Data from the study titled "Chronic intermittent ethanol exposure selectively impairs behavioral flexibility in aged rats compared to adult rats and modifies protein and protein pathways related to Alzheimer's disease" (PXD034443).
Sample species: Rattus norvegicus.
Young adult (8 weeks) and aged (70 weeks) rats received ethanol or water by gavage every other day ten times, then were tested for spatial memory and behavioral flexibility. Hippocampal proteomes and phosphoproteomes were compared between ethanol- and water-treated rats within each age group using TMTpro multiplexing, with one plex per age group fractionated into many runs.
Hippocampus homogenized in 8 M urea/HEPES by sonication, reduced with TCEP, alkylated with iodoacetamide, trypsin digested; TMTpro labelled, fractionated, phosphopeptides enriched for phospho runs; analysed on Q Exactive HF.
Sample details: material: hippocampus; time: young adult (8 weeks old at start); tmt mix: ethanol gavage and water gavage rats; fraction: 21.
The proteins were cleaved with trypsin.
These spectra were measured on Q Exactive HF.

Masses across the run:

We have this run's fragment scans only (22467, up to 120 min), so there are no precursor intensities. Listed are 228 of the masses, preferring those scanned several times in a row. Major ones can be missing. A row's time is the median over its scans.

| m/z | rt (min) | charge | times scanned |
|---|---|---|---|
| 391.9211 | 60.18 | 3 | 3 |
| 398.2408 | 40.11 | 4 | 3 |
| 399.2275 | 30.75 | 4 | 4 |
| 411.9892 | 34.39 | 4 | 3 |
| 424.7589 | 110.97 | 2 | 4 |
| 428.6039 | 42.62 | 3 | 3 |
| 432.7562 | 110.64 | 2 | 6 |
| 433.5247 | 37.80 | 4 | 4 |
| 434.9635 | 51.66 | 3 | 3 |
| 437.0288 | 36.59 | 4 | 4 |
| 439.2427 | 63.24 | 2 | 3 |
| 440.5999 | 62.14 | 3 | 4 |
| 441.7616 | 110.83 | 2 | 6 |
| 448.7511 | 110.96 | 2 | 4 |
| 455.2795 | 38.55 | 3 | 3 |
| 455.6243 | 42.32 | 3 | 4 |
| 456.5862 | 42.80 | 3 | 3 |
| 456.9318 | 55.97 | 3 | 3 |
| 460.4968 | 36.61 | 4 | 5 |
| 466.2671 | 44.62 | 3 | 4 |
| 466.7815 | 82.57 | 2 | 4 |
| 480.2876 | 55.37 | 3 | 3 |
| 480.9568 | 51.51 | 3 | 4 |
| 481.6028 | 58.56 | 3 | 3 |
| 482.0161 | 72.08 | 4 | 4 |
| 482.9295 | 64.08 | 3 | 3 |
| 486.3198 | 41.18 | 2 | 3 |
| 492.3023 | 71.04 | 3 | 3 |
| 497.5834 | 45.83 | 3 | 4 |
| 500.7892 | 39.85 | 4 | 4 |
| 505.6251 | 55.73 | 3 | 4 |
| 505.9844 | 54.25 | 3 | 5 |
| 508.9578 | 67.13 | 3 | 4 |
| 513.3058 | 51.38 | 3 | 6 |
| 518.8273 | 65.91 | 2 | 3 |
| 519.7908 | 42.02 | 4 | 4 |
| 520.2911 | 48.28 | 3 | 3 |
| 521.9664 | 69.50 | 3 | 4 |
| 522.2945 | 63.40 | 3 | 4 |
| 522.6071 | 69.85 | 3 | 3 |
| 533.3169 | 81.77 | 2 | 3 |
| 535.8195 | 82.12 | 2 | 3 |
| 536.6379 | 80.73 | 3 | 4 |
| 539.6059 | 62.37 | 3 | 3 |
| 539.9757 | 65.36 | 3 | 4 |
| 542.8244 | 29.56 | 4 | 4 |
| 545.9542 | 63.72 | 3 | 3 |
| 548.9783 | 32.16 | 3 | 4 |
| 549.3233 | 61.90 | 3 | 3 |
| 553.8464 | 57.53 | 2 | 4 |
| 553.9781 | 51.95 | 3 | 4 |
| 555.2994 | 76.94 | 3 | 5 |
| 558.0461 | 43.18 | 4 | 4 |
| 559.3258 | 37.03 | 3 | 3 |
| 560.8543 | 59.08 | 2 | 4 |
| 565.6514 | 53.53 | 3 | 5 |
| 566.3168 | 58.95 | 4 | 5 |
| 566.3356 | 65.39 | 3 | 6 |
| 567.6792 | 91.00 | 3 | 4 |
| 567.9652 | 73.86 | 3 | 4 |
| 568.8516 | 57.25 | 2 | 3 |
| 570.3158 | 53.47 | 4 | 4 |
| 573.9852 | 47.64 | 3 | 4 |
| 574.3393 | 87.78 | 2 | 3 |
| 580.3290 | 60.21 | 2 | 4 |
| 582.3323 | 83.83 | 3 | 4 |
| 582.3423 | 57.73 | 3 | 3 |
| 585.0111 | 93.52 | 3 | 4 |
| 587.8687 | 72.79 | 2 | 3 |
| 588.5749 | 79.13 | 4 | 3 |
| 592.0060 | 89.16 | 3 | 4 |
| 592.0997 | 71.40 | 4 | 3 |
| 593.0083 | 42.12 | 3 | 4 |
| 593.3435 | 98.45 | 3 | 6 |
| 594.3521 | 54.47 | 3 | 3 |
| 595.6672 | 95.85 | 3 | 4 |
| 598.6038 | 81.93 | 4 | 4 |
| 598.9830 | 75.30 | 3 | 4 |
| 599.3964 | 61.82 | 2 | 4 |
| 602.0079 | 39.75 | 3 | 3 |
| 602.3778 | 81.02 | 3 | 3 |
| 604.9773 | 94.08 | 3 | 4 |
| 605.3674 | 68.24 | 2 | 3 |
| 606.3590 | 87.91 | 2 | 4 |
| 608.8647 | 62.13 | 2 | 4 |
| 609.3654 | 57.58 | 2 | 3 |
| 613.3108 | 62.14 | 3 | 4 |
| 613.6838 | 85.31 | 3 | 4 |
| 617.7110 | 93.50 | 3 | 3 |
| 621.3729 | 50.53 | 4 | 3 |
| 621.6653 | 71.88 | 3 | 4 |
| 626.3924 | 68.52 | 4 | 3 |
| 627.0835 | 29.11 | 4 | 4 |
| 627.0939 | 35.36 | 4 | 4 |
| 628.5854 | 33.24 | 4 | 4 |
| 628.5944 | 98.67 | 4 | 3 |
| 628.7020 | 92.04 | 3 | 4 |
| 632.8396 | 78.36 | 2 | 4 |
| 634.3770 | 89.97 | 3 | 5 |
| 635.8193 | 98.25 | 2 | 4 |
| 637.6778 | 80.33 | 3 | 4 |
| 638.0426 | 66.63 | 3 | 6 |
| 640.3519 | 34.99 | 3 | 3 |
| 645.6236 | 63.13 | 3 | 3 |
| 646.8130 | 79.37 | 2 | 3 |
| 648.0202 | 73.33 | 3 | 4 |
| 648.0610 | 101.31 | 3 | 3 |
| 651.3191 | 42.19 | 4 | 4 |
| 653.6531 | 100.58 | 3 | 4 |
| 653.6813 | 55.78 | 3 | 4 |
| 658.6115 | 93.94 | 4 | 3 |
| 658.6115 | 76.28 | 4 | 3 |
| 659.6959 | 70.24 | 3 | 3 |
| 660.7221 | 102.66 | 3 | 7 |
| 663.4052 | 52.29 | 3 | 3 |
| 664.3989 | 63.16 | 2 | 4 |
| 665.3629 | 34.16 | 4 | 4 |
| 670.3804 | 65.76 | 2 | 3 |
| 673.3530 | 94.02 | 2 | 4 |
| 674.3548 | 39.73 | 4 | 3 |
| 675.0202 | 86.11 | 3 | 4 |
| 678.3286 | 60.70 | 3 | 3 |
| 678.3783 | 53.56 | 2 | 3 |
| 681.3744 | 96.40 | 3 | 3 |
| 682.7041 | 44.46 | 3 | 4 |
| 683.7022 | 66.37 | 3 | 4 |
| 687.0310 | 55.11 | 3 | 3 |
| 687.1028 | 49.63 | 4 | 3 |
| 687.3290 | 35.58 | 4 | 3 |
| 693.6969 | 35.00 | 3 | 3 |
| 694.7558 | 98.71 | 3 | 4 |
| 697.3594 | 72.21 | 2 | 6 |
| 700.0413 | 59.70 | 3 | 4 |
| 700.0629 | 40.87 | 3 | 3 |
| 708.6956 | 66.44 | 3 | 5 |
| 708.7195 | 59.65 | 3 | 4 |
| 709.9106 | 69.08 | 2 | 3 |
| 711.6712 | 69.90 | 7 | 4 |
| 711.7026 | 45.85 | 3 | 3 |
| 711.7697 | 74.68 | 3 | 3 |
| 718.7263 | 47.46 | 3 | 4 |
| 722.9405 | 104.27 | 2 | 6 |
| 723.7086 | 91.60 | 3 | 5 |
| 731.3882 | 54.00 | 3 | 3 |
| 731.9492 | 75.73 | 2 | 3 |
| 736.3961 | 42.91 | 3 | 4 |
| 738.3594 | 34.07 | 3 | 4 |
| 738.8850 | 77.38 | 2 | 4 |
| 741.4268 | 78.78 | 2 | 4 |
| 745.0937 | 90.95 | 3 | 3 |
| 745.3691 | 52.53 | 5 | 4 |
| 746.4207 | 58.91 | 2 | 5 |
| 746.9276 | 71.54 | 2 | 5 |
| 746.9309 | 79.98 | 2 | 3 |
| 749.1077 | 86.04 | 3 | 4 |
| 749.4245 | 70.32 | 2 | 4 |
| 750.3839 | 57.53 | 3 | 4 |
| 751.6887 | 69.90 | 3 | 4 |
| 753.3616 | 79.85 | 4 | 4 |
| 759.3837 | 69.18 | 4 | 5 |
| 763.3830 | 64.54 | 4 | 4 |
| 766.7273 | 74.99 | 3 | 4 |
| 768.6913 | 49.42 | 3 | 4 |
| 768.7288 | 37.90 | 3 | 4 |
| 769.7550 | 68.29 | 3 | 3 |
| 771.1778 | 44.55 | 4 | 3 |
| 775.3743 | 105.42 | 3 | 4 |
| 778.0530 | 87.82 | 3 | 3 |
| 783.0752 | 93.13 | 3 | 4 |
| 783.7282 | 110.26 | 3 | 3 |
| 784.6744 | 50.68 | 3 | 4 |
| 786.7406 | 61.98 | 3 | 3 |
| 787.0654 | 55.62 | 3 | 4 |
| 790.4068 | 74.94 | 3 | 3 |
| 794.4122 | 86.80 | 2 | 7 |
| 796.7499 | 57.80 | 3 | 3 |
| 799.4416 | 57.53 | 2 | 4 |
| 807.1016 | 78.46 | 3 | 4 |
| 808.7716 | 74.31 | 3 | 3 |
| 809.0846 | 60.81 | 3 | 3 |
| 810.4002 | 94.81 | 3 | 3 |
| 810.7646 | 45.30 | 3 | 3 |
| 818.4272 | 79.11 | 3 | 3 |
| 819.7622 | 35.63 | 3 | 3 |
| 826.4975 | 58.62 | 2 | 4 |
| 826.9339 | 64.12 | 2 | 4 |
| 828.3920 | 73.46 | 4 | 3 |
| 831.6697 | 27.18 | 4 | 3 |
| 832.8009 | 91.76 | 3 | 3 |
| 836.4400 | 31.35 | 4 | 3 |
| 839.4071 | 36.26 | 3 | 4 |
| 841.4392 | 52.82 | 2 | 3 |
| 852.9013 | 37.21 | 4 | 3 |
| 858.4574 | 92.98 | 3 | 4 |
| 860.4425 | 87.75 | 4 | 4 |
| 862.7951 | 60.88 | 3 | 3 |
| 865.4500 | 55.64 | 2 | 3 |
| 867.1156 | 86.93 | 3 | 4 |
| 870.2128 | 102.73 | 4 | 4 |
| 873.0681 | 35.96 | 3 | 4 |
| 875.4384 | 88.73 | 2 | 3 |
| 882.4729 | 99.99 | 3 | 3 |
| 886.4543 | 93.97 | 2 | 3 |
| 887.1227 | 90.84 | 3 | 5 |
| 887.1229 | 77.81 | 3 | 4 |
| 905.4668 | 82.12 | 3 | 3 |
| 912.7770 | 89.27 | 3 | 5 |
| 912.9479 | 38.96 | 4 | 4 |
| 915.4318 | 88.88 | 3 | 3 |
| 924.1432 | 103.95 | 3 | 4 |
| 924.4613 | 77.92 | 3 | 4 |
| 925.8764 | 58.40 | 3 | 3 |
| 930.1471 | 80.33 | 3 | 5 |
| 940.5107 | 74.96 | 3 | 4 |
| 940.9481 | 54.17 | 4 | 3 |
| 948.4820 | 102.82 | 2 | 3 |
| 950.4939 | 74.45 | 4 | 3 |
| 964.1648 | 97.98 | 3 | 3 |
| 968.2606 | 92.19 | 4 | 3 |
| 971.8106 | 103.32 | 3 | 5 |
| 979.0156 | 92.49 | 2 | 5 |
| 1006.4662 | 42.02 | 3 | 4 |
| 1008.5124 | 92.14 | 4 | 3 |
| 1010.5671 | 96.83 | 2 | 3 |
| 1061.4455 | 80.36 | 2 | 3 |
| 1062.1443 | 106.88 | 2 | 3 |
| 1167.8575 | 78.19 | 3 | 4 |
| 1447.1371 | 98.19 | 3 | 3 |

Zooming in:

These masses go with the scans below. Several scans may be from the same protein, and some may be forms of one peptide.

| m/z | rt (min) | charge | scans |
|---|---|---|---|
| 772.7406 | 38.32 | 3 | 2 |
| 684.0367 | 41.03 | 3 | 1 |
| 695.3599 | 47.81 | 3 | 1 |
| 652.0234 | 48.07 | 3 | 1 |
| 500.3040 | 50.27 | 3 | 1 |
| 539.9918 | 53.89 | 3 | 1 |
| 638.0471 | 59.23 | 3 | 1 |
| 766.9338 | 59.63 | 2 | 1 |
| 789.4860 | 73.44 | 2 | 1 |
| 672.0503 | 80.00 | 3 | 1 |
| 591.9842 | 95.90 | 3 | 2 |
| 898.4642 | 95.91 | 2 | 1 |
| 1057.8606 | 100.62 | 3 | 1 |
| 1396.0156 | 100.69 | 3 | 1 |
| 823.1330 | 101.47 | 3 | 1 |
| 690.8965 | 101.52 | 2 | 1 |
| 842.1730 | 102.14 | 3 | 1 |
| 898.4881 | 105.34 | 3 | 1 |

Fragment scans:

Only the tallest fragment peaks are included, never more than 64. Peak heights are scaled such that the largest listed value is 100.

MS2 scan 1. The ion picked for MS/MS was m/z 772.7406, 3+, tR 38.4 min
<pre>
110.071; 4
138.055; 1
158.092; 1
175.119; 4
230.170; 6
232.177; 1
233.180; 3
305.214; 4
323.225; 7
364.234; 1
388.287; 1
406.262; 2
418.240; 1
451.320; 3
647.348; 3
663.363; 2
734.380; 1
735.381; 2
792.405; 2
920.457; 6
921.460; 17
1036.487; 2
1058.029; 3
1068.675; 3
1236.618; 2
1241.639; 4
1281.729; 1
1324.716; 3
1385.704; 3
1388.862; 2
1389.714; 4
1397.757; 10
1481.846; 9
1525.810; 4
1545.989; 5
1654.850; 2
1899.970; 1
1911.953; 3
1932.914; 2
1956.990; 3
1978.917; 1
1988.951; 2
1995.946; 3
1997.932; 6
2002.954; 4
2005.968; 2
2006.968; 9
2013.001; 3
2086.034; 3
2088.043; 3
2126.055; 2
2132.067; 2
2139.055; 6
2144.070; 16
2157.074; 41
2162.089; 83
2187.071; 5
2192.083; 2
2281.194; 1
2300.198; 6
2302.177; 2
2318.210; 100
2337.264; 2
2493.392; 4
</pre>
Labelled peaks:
| m/z | ion |
|---|---|
| 175.119 | y1 +R |
| 418.240 | y4 +GVS |
| 647.348 | y7 +GTA |
| 734.380 | y8 +S |
| 920.457 | y9 +W |
| 406.262 | b1 +(tmtpro)-T |
| 663.363 | b3 +QE |
| 792.405 | b4 +E |
| 1281.729 | b6 +GK(tmtpro) |
| 158.092 | y1-NH3 |
| 305.214 | intact tag |
Putative peptide: (tmtpro)-TQEEGK(tmtpro)DWSGTAGVSR
ID confidence: 0.90
Source protein: Proline-rich coiled-coil 2B (Prrc2b, D3ZZ51)

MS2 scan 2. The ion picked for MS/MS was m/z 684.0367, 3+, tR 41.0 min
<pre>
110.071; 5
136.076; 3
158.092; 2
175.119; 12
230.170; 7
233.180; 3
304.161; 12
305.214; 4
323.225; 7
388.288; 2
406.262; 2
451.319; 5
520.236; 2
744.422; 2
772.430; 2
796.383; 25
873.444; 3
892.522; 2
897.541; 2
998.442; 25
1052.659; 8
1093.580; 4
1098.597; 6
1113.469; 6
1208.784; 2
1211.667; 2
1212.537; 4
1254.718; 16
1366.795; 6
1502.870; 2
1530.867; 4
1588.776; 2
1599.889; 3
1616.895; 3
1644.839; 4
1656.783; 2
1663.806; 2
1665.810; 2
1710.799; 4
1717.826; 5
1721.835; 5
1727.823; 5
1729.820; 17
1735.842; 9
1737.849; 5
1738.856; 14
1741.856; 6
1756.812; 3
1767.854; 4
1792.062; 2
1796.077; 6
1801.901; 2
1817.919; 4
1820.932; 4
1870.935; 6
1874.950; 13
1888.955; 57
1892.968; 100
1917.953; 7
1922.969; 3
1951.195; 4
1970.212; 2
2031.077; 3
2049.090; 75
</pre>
Labelled peaks:
| m/z | ion |
|---|---|
| 175.119 | y1 +R |
| 304.161 | y2 +E |
| 520.236 | y4 +SE |
| 796.383 | y6 +LY |
| 998.442 | y8 +SD |
| 1113.469 | y9 +D |
| 1212.537 | y10 +V |
| 1644.839 | y11 +K(tmtpro) |
| 406.262 | b1 +(tmtpro)-T |
| 1052.659 | b4 +K(tmtpro)VD |
| 1254.718 | b6 +SD |
| 1530.867 | b8 +LY |
| 158.092 | y1-NH3 |
| 1599.889 | b9-H2O |
| 1502.870 | a8 |
| 136.076 | Y immonium |
| 305.214 | intact tag |
Putative peptide: (tmtpro)-TK(tmtpro)VDSDLYSEER
ID confidence: 0.99
Source protein: Interferon gamma inducible protein, isoform CRA_a (Ifi47, A6HDU9)

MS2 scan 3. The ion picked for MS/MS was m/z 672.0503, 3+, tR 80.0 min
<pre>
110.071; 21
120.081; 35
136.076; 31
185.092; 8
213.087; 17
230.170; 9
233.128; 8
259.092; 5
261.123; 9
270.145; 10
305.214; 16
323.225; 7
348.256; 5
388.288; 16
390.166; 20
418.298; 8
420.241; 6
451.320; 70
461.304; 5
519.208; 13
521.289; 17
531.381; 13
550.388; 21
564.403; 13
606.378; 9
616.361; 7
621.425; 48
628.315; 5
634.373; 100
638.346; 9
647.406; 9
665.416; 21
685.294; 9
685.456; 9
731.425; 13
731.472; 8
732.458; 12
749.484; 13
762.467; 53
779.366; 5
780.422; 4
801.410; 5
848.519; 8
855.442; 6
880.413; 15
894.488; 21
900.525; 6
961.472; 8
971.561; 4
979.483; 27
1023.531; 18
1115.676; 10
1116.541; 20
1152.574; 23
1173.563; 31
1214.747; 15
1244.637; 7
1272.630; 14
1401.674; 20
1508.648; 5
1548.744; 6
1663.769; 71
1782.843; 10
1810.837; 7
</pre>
Labelled peaks:
| m/z | ion |
|---|---|
| 451.320 | y1 +K(tmtpro) |
| 564.403 | y2 +L |
| 621.425 | y3 +G |
| 749.484 | y4 +Q |
| 420.241 | b1 +(tmtpro)-D |
| 521.289 | b2 +T |
| 634.373 | b3 +L |
| 731.425 | b4 +P |
| 894.488 | b5 +Y |
| 1023.531 | b6 +E |
| 1152.574 | b7 +E |
| 731.472 | y4-H2O |
| 732.458 | y4-NH3 |
| 616.361 | b3-H2O |
| 606.378 | a3 |
| 390.166 | int. PYE |
| 519.208 | int. PYEE |
| 136.076 | Y immonium |
| 305.214 | intact tag |
Putative peptide: (tmtpro)-DTLPYEELQGLK(tmtpro)
ID confidence: 0.99
Source protein: Serine/threonine-protein kinase Nek9 (Nek9, A0A8I6AQL7)

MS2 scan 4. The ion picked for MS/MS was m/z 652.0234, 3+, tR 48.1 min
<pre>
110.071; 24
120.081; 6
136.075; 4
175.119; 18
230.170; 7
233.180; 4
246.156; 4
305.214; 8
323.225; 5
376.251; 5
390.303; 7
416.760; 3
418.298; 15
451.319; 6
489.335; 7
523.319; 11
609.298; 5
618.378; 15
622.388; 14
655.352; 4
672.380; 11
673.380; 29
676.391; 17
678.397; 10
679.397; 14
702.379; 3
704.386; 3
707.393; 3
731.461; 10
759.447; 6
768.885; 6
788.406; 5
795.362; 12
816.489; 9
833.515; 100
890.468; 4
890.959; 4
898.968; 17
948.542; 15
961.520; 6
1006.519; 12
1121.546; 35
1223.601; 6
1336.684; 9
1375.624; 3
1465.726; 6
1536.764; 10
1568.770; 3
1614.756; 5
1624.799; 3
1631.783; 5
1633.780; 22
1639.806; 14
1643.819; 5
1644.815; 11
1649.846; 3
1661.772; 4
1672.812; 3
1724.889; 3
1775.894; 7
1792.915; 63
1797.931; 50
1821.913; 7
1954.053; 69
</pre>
Labelled peaks:
| m/z | ion |
|---|---|
| 175.119 | y1 +R |
| 833.515 | y4 +PK(tmtpro)E |
| 948.542 | y5 +D |
| 1223.601 | y7 +C(cam)D |
| 1336.684 | y8 +L |
| 1465.726 | y9 +E |
| 1536.764 | y10 +A |
| 768.885 | y10²⁺ |
| 418.298 | b1 +(tmtpro)-I |
| 489.335 | b2 +A |
| 618.378 | b3 +E |
| 731.461 | b4 +L |
| 1006.519 | b6 +C(cam)D |
| 1121.546 | b7 +D |
| 890.468 | b10²⁺ +PK(tmtpro)E |
| 816.489 | y4-NH3 |
| 390.303 | a1 |
| 1954.053 | p |
| 305.214 | intact tag |
Putative peptide: (tmtpro)-IAELC(cam)DDPK(tmtpro)ER
ID confidence: 0.99
Source protein: Vinculin (Vcl, P85972)

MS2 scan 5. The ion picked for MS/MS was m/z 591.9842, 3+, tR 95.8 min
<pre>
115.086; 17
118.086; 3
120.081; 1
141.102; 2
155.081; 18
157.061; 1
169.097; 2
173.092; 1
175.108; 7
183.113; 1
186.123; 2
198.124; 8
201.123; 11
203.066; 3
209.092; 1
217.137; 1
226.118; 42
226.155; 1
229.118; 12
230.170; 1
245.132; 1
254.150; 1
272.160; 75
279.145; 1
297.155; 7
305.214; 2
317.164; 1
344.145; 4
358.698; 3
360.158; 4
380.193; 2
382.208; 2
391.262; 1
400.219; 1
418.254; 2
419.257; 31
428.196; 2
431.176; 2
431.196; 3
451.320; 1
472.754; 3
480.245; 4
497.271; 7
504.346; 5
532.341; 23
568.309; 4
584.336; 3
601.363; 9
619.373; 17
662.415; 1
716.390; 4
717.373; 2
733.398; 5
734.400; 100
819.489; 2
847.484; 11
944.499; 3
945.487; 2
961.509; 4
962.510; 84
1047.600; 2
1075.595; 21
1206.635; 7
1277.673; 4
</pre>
Labelled peaks:
| m/z | ion |
|---|---|
| 118.086 | y1 +V |
| 175.108 | y2 +G |
| 272.160 | y3 +P |
| 400.219 | y4 +Q |
| 497.271 | y5 +P |
| 568.309 | y6 +A |
| 419.257 | b1 +(tmtpro)-N |
| 532.341 | b2 +L |
| 619.373 | b3 +S |
| 734.400 | b4 +D |
| 847.484 | b5 +I |
| 962.510 | b6 +D |
| 1075.595 | b7 +L |
| 1206.635 | b8 +M |
| 1277.673 | b9 +A |
| 254.150 | y3-H2O |
| 382.208 | y4-H2O |
| 480.245 | y5-NH3 |
| 601.363 | b3-H2O |
| 716.390 | b4-H2O |
| 717.373 | b4-NH3 |
| 944.499 | b6-H2O |
| 945.487 | b6-NH3 |
| 391.262 | a1 |
| 504.346 | a2 |
| 819.489 | a5 |
| 1047.600 | a7 |
| 141.102 | int. AP-CO |
| 155.081 | int. PG |
| 169.097 | int. AP |
| 183.113 | int. LS-H2O |
| 198.124 | int. PQ-CO |
| 201.123 | int. LS |
| 203.066 | int. SD |
| 217.137 | int. LM-CO |
| 226.118 | int. PQ |
| 229.118 | int. DI |
| 245.132 | int. LM |
| 297.155 | int. APQ |
| 344.145 | int. DID |
| 360.158 | int. DLM |
| 380.193 | int. PQPG |
| 428.196 | int. MAPQ |
| 431.176 | int. SDID |
| 431.196 | int. DLMA |
| 305.214 | intact tag |
Putative peptide: (tmtpro)-NLSDIDLMAPQPGV
ID confidence: 0.99
Source protein: RCG43475 (Tomm6, A6JII8)

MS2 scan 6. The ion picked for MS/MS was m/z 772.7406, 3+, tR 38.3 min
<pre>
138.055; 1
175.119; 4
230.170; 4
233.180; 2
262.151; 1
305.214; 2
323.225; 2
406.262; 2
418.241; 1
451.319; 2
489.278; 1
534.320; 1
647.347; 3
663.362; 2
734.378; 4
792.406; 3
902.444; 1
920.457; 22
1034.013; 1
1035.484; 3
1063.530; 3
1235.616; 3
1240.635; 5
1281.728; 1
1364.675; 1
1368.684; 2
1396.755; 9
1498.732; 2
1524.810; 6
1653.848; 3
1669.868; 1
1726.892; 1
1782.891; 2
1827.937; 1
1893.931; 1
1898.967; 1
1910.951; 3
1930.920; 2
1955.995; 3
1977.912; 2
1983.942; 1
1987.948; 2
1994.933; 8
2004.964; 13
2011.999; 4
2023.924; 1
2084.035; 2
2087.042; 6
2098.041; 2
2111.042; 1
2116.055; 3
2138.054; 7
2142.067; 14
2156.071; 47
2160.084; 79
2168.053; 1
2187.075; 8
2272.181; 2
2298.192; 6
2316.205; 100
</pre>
The same precursor as scan 1 and at about the same time. Shared peaks include scan 1's b3, b4, b6, y1, y4, y7, y8 and y9.
Labelled peaks:
| m/z | ion |
|---|---|
| 175.119 | y1 +R |
| 262.151 | y2 +S |
| 418.241 | y4 +GV |
| 489.278 | y5 +A |
| 647.347 | y7 +GT |
| 734.378 | y8 +S |
| 920.457 | y9 +W |
| 1035.484 | y10 +D |
| 1524.810 | y12 +GK(tmtpro) |
| 1653.848 | y13 +E |
| 1782.891 | y14 +E |
| 1910.951 | y15 +Q |
| 406.262 | b1 +(tmtpro)-T |
| 534.320 | b2 +Q |
| 663.362 | b3 +E |
| 792.406 | b4 +E |
| 1281.728 | b6 +GK(tmtpro) |
| 1396.755 | b7 +D |
| 1669.868 | b9 +WS |
| 1726.892 | b10 +G |
| 1827.937 | b11 +T |
| 1898.967 | b12 +A |
| 1955.995 | b13 +G |
| 902.444 | y9-H2O |
| 1893.931 | y15-NH3 |
| 2316.205 | p |
| 305.214 | intact tag |
Putative peptide: (tmtpro)-TQEEGK(tmtpro)DWSGTAGVSR
ID confidence: 0.99
Source protein: Proline-rich coiled-coil 2B (Prrc2b, D3ZZ51)

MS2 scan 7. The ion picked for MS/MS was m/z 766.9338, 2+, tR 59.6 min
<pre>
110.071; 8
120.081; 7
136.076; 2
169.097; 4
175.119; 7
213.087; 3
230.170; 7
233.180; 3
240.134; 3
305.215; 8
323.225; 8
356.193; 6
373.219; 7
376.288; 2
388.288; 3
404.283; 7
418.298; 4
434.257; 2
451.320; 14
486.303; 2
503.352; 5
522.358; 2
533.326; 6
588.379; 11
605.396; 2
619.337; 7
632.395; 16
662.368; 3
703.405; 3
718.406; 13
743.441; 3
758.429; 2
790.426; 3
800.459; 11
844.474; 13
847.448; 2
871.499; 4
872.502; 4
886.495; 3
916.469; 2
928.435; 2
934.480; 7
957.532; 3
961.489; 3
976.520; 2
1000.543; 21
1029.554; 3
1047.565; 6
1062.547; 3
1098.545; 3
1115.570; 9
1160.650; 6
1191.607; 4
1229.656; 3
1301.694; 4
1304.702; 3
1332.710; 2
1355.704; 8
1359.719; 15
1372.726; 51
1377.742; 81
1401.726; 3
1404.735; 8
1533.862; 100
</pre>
Labelled peaks:
| m/z | ion |
|---|---|
| 175.119 | y1 +R |
| 373.219 | y3 +PT |
| 486.303 | y4 +I |
| 743.441 | y7 +GSI |
| 871.499 | y8 +Q |
| 1000.543 | y9 +E |
| 1115.570 | y10 +D |
| 418.298 | b1 +(tmtpro)-L |
| 533.326 | b2 +D |
| 662.368 | b3 +E |
| 790.426 | b4 +Q |
| 847.448 | b5 +G |
| 934.480 | b6 +S |
| 1047.565 | b7 +I |
| 1160.650 | b8 +I |
| 356.193 | y3-NH3 |
| 1098.545 | y10-NH3 |
| 916.469 | b6-H2O |
| 1029.554 | b7-H2O |
| 305.215 | intact tag |
Putative peptide: (tmtpro)-LDEQGSIIPTR
ID confidence: 0.99
Source protein: Anaphase-promoting complex subunit 4 (Anapc4, A0ABK0LM14)

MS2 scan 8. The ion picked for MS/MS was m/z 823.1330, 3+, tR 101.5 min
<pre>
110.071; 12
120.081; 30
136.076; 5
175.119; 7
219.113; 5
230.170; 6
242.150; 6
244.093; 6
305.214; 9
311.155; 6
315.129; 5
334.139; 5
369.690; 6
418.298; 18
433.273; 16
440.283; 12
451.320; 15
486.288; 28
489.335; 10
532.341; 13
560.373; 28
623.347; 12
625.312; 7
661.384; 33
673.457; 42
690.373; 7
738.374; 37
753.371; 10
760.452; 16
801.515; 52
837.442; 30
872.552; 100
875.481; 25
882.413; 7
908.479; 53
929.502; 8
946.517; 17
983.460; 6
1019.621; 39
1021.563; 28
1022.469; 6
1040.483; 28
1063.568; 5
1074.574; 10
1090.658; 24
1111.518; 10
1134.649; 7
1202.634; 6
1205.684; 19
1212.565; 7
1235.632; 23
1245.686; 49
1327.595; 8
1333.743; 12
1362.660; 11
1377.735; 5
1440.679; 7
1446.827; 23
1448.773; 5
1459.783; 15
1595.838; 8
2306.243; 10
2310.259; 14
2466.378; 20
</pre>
Labelled peaks: nothing assigned
Putative peptide: unassigned

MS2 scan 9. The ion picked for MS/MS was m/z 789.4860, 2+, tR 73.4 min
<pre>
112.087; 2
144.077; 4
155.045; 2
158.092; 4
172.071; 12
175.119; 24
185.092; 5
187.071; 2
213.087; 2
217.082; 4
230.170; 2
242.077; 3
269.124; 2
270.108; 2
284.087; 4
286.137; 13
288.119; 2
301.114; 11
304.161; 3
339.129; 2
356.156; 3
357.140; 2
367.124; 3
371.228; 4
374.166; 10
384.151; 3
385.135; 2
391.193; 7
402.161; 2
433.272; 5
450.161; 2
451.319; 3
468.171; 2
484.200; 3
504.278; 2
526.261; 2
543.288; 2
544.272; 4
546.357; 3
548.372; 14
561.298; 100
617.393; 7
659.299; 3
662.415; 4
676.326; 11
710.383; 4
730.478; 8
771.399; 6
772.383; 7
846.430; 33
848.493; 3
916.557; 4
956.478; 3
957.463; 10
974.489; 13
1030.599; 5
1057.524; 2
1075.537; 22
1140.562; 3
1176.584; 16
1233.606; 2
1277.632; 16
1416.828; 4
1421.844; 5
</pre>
Labelled peaks:
| m/z | ion |
|---|---|
| 451.319 | y1 +K(tmtpro) |
| 548.372 | y2 +P |
| 662.415 | y3 +N |
| 848.493 | y4 +W |
| 433.272 | b1 +(tmtpro)-Q |
| 546.357 | b2 +L |
| 617.393 | b3 +A |
| 730.478 | b4 +L |
| 916.557 | b5 +W |
| 1030.599 | b6 +N |
Putative peptide: (tmtpro)-QLALWNPK(tmtpro)
ID confidence: 0.90
Source protein: Coronin (Coro1c, A6J220)

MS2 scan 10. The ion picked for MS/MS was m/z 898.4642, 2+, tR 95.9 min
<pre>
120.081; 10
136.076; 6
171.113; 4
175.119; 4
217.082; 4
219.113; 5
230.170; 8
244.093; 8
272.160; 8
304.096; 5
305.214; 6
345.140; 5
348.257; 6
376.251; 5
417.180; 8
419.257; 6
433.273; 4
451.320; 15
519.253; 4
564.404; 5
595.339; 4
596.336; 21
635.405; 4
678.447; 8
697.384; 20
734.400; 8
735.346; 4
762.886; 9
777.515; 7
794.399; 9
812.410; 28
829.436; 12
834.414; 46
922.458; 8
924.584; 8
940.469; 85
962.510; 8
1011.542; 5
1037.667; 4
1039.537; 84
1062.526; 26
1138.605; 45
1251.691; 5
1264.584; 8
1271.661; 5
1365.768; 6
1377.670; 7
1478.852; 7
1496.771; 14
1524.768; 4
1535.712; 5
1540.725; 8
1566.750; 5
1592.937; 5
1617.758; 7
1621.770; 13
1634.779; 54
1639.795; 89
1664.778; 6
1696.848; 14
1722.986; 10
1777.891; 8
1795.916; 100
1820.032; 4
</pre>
Labelled peaks: nothing assigned
Putative peptide: no peptide assigned

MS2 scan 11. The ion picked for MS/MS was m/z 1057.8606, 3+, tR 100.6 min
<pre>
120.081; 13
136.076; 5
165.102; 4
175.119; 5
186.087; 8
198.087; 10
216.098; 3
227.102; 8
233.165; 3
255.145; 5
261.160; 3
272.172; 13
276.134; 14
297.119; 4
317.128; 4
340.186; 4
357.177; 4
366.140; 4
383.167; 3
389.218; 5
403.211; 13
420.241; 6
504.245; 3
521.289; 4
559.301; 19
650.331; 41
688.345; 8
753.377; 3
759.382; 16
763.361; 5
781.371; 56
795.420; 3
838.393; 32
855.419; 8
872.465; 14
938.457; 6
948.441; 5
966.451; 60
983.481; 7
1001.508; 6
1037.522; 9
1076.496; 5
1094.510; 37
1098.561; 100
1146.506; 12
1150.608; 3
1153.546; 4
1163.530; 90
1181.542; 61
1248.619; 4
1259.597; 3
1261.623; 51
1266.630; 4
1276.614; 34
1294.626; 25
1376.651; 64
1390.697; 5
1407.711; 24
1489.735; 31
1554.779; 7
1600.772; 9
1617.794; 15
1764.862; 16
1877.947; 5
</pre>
Labelled peaks:
| m/z | ion |
|---|---|
| 175.119 | y1 +R |
| 272.172 | y2 +P |
| 403.211 | y3 +M |
| 559.301 | y5 +GV |
| 688.345 | y6 +E |
| 759.382 | y7 +A |
| 872.465 | y8 +I |
| 1001.508 | y9 +E |
| 1098.561 | y10 +P |
| 1261.623 | y11 +Y |
| 1376.651 | y12 +D |
| 1489.735 | y13 +I |
| 1617.794 | y14 +Q |
| 1764.862 | y15 +F |
| 1877.947 | y16 +L |
| 420.241 | b1 +(tmtpro)-D |
| 521.289 | b2 +T |
| 650.331 | b3 +E |
| 781.371 | b4 +M |
| 838.393 | b5 +G |
| 966.451 | b6 +Q |
| 1094.510 | b7 +Q |
| 1181.542 | b8 +S |
| 1294.626 | b9 +L |
| 1407.711 | b10 +L |
| 1554.779 | b11 +F |
| 255.145 | y2-NH3 |
| 1600.772 | y14-NH3 |
| 763.361 | b4-H2O |
| 948.441 | b6-H2O |
| 1076.496 | b7-H2O |
| 1163.530 | b8-H2O |
| 1276.614 | b9-H2O |
| 753.377 | a4 |
| 938.457 | a6 |
| 1153.546 | a8 |
| 1266.630 | a9 |
| 186.087 | int. GQ |
| 198.087 | int. QS-H2O |
| 216.098 | int. QS |
| 227.102 | int. PE |
| 233.165 | int. LF-CO |
| 261.160 | int. LF |
| 276.134 | int. FQ |
| 317.128 | int. MGQ |
| 340.186 | int. PEI |
| 357.177 | int. QID |
| 389.218 | int. LFQ |
| 504.245 | int. FQID |
| 120.081 | F immonium |
| 136.076 | Y immonium |
Putative peptide: (tmtpro)-DTEMGQQSLLFQIDYPEIAEGVMPR
ID confidence: 0.99
Source protein: Splicing factor 3A subunit 2 (Sf3a2, Q6AXT8)

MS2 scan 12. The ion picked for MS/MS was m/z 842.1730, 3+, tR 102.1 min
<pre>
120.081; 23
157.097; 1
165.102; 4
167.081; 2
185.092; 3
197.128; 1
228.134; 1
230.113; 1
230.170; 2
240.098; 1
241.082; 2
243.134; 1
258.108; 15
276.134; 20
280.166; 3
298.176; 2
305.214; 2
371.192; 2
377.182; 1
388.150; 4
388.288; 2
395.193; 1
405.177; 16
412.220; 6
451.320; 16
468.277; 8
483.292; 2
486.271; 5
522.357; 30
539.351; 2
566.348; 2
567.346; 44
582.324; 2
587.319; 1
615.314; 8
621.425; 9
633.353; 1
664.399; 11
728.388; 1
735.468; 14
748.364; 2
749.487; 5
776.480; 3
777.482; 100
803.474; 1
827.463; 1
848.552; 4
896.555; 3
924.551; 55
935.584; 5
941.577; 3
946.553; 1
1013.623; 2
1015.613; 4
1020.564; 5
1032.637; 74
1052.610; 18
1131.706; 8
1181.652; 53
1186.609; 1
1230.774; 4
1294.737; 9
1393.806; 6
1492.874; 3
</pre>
Labelled peaks:
| m/z | ion |
|---|---|
| 451.320 | y1 +K(tmtpro) |
| 522.357 | y2 +A |
| 621.425 | y3 +V |
| 735.468 | y4 +N |
| 848.552 | y5 +L |
| 935.584 | y6 +S |
| 1032.637 | y7 +P |
| 1131.706 | y8 +V |
| 1230.774 | y9 +V |
| 468.277 | b1 +(tmtpro)-Y |
| 567.346 | b2 +V |
| 664.399 | b3 +P |
| 777.482 | b4 +I |
| 924.551 | b5 +F |
| 1052.610 | b6 +Q |
| 1181.652 | b7 +E |
| 1294.737 | b8 +I |
| 1393.806 | b9 +V |
| 1492.874 | b10 +V |
| 1015.613 | y7-NH3 |
| 539.351 | a2 |
| 749.487 | a4 |
| 896.555 | a5 |
| 157.097 | int. PS-CO |
| 167.081 | int. PS-H2O |
| 185.092 | int. PS |
| 197.128 | int. VP |
| 228.134 | int. LN |
| 230.113 | int. QE-CO |
| 240.098 | int. QE-H2O |
| 243.134 | int. EI |
| 258.108 | int. QE |
| 276.134 | int. FQ |
| 280.166 | int. PSL-H2O |
| 298.176 | int. PSL |
| 371.192 | int. QEI |
| 405.177 | int. FQE |
| 412.220 | int. PSLN |
| 486.271 | int. PIFQ |
| 582.324 | int. PSLNVA |
| 615.314 | int. PIFQE |
| 120.081 | F immonium |
| 305.214 | intact tag |
Putative peptide: (tmtpro)-YVPIFQEIVVPSLNVAK(tmtpro)
ID confidence: 0.99
Source protein: Exocyst complex component 3 (Exoc3, Q62825)

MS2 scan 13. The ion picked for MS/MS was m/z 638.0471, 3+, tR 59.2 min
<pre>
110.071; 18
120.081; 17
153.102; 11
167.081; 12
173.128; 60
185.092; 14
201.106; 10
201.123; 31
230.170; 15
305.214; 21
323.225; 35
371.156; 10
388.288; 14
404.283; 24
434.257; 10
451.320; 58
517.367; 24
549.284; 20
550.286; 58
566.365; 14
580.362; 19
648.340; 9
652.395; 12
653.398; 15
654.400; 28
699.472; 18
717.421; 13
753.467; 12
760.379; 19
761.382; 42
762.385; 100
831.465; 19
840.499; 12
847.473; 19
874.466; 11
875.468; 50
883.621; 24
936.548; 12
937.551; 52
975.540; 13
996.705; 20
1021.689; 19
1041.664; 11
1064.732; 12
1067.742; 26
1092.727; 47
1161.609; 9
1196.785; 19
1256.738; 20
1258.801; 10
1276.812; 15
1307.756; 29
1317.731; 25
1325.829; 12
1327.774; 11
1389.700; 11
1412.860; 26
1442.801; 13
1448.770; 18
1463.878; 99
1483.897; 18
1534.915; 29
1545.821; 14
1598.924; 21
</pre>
Labelled peaks:
| m/z | ion |
|---|---|
| 451.320 | y1 +K(tmtpro) |
| 883.621 | y2 +K(tmtpro) |
| 996.705 | y3 +I |
| 1067.742 | y4 +A |
| 1196.785 | y5 +E |
| 1325.829 | y6 +E |
| 1412.860 | y7 +S |
| 1483.897 | y8 +A |
| 1598.924 | y9 +D |
| 201.123 | b2 +SL |
| 173.128 | a2 |
| 305.214 | intact tag |
Putative peptide: SLLDASEEAIK(tmtpro)K(tmtpro)
ID confidence: 0.99
Source protein: Vinculin (Vcl, P85972)

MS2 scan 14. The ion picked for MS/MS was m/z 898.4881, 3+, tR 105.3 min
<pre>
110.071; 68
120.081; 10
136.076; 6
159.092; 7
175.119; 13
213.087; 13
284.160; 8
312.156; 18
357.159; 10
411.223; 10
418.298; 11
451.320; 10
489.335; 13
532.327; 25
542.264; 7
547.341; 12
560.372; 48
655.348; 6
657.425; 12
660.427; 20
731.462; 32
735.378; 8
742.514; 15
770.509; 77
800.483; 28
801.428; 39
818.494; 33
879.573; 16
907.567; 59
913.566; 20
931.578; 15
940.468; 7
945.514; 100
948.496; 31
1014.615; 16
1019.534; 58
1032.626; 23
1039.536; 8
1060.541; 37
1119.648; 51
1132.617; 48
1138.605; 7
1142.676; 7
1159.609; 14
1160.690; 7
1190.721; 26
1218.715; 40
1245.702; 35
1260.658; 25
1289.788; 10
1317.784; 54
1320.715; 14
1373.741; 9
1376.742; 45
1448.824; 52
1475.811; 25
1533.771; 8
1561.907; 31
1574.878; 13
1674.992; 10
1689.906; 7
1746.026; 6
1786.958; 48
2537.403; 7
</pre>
Labelled peaks:
| m/z | ion |
|---|---|
| 175.119 | y1 +R |
| 735.378 | y6 |
| 945.514 | y8 +PL |
| 1060.541 | y9 +D |
| 1159.609 | y10 +V |
| 1260.658 | y11 +T |
| 1373.741 | y12 +L |
| 1533.771 | y13 +C(cam) |
| 547.341 | b2 +(tmtpro)-EL |
| 660.427 | b3 +L |
| 731.462 | b4 +A |
| 818.494 | b5 +S |
| 931.578 | b6 +L |
| 1032.626 | b7 +T |
| 1160.690 | b8 +Q |
| 1320.715 | b9 +C(cam) |
| 800.483 | b5-H2O |
| 913.566 | b6-H2O |
| 1014.615 | b7-H2O |
| 1142.676 | b8-H2O |
| 312.156 | int. VDP |
| 159.092 | W immonium |
Putative peptide: (tmtpro)-ELLASLTQC(cam)LTVDPLSTSVWR
ID confidence: 0.99
Source protein: Transmembrane protein 214 (Tmem214, A1L1L2)
Further peaks fit a co-eluting peptide: (tmtpro)-LAAPIHPDVVMLIAFPGDILMR, charge 3, m/z 898.51; its peaks: b2 489.335, y4 532.327, b3 560.372, b4 657.425, b5 770.509, y7 801.428, b6 907.567, y8 948.496, y9 1019.534, b8 1119.648, y10 1132.617, b9 1218.715, y11 1245.702, b10 1317.784, y12 1376.742, b11 1448.824, y13 1475.811, b12 1561.907, y14 1574.878, b13 1674.992, y15 1689.906, b14 1746.026, y16 1786.958

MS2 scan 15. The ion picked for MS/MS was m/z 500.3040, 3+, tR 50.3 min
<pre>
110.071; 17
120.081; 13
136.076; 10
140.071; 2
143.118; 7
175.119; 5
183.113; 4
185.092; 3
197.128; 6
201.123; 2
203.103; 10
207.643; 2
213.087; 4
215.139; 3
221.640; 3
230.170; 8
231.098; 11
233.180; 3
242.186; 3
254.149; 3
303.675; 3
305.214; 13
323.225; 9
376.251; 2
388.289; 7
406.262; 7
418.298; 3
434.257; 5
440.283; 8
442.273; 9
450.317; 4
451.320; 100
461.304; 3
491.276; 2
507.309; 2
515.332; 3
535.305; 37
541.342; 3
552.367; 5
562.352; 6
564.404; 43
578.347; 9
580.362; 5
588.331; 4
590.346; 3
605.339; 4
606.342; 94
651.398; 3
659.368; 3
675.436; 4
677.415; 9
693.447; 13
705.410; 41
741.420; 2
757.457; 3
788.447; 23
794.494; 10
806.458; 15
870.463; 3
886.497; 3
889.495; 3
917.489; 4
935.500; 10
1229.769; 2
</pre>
Labelled peaks:
| m/z | ion |
|---|---|
| 451.320 | y1 +K(tmtpro) |
| 564.404 | y2 +I |
| 693.447 | y3 +E |
| 794.494 | y4 +T |
| 406.262 | b1 +(tmtpro)-T |
| 535.305 | b2 +E |
| 606.342 | b3 +A |
| 705.410 | b4 +V |
| 806.458 | b5 +T |
| 935.500 | b6 +E |
| 675.436 | y3-H2O |
| 588.331 | b3-H2O |
| 788.447 | b5-H2O |
| 917.489 | b6-H2O |
| 507.309 | a2 |
| 578.347 | a3 |
| 677.415 | a4 |
| 183.113 | int. VT-H2O |
| 201.123 | int. VT |
| 203.103 | int. TE-CO |
| 213.087 | int. TE-H2O |
| 231.098 | int. TE |
| 305.214 | intact tag |
Putative peptide: (tmtpro)-TEAVTEIK(tmtpro)
ID confidence: 0.99
Source protein: Nucleolar RNA helicase 2 (Ddx21, Q3B8Q1)

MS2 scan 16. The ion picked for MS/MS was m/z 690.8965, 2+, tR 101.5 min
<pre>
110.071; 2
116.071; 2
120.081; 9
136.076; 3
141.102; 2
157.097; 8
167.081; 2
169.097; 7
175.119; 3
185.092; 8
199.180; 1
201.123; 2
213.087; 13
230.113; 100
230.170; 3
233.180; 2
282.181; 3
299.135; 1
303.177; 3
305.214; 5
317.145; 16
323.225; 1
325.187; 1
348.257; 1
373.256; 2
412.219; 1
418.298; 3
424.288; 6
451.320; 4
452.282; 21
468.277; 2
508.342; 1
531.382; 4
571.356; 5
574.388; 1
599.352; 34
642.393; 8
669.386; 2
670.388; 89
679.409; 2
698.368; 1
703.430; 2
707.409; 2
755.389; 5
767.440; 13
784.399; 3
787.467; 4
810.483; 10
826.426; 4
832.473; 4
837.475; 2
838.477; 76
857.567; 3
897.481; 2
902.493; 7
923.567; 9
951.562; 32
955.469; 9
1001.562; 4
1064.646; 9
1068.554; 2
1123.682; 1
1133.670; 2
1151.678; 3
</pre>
Labelled peaks:
| m/z | ion |
|---|---|
| 230.113 | y2 +PN |
| 317.145 | y3 +S |
| 452.282 | b1 +(tmtpro)-F |
| 599.352 | b2 +F |
| 670.388 | b3 +A |
| 767.440 | b4 +P |
| 838.477 | b5 +A |
| 951.562 | b6 +I |
| 1064.646 | b7 +L |
| 1151.678 | b8 +S |
| 213.087 | y2-NH3 |
| 299.135 | y3-H2O |
| 412.219 | y4-H2O |
| 1133.670 | b8-H2O |
| 424.288 | a1 |
| 571.356 | a2 |
| 642.393 | a3 |
| 810.483 | a5 |
| 923.567 | a6 |
| 1123.682 | a8 |
| 141.102 | int. AP-CO |
| 157.097 | int. SP-CO |
| 167.081 | int. SP-H2O |
| 169.097 | int. AP |
| 185.092 | int. SP |
| 201.123 | int. LS |
| 282.181 | int. PAI |
| 120.081 | F immonium |
| 305.214 | intact tag |
Putative peptide: (tmtpro)-FFAPAILSPN
ID confidence: 0.99
Source protein: Ras GTPase-activating protein 3 (Rasa3, Q9QYJ2)

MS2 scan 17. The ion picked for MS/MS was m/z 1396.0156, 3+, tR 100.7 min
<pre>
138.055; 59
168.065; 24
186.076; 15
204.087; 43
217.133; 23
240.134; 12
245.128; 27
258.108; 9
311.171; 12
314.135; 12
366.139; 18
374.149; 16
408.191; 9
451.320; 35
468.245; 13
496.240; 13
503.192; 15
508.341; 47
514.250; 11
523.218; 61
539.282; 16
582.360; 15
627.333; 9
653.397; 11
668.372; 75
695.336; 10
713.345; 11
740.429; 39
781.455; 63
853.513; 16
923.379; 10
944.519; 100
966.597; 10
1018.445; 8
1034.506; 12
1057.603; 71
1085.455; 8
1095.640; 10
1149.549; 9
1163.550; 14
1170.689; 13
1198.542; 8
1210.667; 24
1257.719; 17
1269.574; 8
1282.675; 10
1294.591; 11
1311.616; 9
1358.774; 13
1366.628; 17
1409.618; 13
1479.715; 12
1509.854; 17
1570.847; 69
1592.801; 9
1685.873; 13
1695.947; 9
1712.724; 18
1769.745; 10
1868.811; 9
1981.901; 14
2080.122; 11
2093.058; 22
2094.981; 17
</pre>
Labelled peaks:
| m/z | ion |
|---|---|
| 451.320 | y1 +K(tmtpro) |
| 508.341 | y2 +G |
| 668.372 | y3 +C(cam) |
| 781.455 | y4 +L |
| 944.519 | y5 +Y |
| 1057.603 | y6 +I |
| 1170.689 | y7 +I |
| 1257.719 | y8 +S |
| 1358.774 | y9 +T |
| 1570.847 | y11 +PD |
| 1685.873 | y12 +D |
| 2093.058 | y15 +PFY |
| 374.149 | b3 +NMQ |
| 503.192 | b4 +E |
| 1034.506 | b9 |
| 1163.550 | b10 +E |
| 1294.591 | b11 +M |
| 1409.618 | b12 +D |
| 217.133 | int. PF-CO |
| 245.128 | int. PF |
| 258.108 | int. QE |
| 314.135 | int. PDT |
| 408.191 | int. PFY |
| 468.245 | int. QEPI |
| 514.250 | int. PDTSI |
| 523.218 | int. PFYD |
| 627.333 | int. PDTSII |
Putative peptide: NMQEPIALHEMDTSNGVLLPFYDPDTSIIYLC(cam)GK(tmtpro)
ID confidence: 0.99
Source protein: Coronin (Coro1c, A6J220)

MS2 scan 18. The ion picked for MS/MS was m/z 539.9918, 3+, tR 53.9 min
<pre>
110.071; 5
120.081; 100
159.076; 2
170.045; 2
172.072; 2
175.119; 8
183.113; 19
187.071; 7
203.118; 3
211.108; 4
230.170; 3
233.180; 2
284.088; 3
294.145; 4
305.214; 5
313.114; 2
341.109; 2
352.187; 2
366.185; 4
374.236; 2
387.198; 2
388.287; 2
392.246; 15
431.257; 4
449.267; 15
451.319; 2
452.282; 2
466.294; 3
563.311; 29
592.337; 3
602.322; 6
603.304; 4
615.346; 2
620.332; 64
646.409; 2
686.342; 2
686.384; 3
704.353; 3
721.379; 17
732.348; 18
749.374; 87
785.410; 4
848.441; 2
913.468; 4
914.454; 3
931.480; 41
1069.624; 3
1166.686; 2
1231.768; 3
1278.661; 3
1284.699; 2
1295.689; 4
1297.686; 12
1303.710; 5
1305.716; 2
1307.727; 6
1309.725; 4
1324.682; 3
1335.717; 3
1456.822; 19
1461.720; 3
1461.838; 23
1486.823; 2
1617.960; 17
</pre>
Labelled peaks:
| m/z | ion |
|---|---|
| 175.119 | y1 +R |
| 387.198 | y3 +PD |
| 1166.686 | y7 |
| 452.282 | b1 +(tmtpro)-F |
| 615.346 | b2 +Y |
| 686.384 | b3 +A |
| 1231.768 | b5 +LK(tmtpro) |
| 1617.960 | p |
| 120.081 | F immonium |
| 305.214 | intact tag |
Putative peptide: (tmtpro)-FYALK(tmtpro)PDR
ID confidence: 0.98
Source protein: NmrA-like family domain-containing protein 1 (Fragments) (Nmral1, P86172)

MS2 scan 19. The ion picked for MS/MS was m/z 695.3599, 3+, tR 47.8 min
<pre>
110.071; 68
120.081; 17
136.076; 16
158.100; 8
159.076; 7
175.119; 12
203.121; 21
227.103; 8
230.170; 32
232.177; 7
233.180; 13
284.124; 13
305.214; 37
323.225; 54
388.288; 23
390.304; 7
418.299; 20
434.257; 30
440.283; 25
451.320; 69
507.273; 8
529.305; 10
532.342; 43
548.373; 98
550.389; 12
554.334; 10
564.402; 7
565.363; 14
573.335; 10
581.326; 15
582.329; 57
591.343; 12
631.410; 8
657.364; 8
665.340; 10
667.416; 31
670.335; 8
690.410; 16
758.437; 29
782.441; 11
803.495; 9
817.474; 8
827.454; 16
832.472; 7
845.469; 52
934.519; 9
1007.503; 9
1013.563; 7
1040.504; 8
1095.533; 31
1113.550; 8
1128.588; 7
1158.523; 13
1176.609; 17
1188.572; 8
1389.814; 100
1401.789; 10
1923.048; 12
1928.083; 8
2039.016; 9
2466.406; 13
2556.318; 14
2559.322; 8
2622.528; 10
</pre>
Labelled peaks:
| m/z | ion |
|---|---|
| 451.320 | y1 +K(tmtpro) |
| 548.373 | y2 +P |
| 418.299 | b1 +(tmtpro)-I |
| 532.342 | b2 +N |
| 758.437 | b4 +PE |
| 845.469 | b5 +S |
| 1013.563 | b7 +PA |
| 1128.588 | b8 +D |
| 631.410 | y3-CH4SO |
| 827.454 | b5-H2O |
| 390.304 | a1 |
| 817.474 | a5 |
| 284.124 | int. PAD |
| 305.214 | intact tag |
Putative peptide: (tmtpro)-INPESPADTC(cam)M(ox)PK(tmtpro)
ID confidence: 0.99
Source protein: protein-tyrosine-phosphatase (Ptpn3, A0ABK0L0K4)

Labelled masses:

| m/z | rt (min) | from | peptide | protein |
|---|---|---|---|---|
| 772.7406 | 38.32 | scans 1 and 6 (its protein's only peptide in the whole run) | (tmtpro)-TQEEGK(tmtpro)DWSGTAGVSR | Prrc2b (rests on one peptide) |
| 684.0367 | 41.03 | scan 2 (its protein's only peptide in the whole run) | (tmtpro)-TK(tmtpro)VDSDLYSEER | Ifi47 (rests on one peptide) |
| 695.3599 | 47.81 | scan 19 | (tmtpro)-INPESPADTC(cam)M(ox)PK(tmtpro) | Ptpn3 |
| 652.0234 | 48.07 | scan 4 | (tmtpro)-IAELC(cam)DDPK(tmtpro)ER | Vcl |
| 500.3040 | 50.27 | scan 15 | (tmtpro)-TEAVTEIK(tmtpro) | Ddx21 |
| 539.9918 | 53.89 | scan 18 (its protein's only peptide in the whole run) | (tmtpro)-FYALK(tmtpro)PDR | Nmral1 (rests on one peptide) |
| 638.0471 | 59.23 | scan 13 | SLLDASEEAIK(tmtpro)K(tmtpro) | Vcl |
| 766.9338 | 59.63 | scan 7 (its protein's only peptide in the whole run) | (tmtpro)-LDEQGSIIPTR | Anapc4 (rests on one peptide) |
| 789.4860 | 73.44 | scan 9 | (tmtpro)-QLALWNPK(tmtpro) | Coro1c |
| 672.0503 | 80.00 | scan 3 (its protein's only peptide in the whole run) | (tmtpro)-DTLPYEELQGLK(tmtpro) | Nek9 (rests on one peptide) |
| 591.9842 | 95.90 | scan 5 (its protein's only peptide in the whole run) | (tmtpro)-NLSDIDLMAPQPGV | Tomm6 (rests on one peptide) |
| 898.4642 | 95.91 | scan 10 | unknown | - |
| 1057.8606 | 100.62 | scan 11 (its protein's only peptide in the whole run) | (tmtpro)-DTEMGQQSLLFQIDYPEIAEGVMPR | Sf3a2 (rests on one peptide) |
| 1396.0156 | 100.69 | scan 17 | NMQEPIALHEMDTSNGVLLPFYDPDTSIIYLC(cam)GK(tmtpro) | Coro1c |
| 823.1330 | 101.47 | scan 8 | unknown | - |
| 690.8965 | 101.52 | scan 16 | (tmtpro)-FFAPAILSPN | Rasa3 |
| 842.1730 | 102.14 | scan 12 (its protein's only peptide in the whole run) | (tmtpro)-YVPIFQEIVVPSLNVAK(tmtpro) | Exoc3 (rests on one peptide) |
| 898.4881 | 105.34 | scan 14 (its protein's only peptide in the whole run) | (tmtpro)-ELLASLTQC(cam)LTVDPLSTSVWR | Tmem214 (rests on one peptide) |

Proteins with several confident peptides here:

- Scans 4 and 13: 2 peptides of Vinculin (Vcl, P85972). These scans cover residues 418-428 and 721-732 of its 1066 residues.
- Scans 9 and 17: 2 peptides of Coronin (Coro1c, A6J220). These scans cover residues 244-285 of its 474 residues.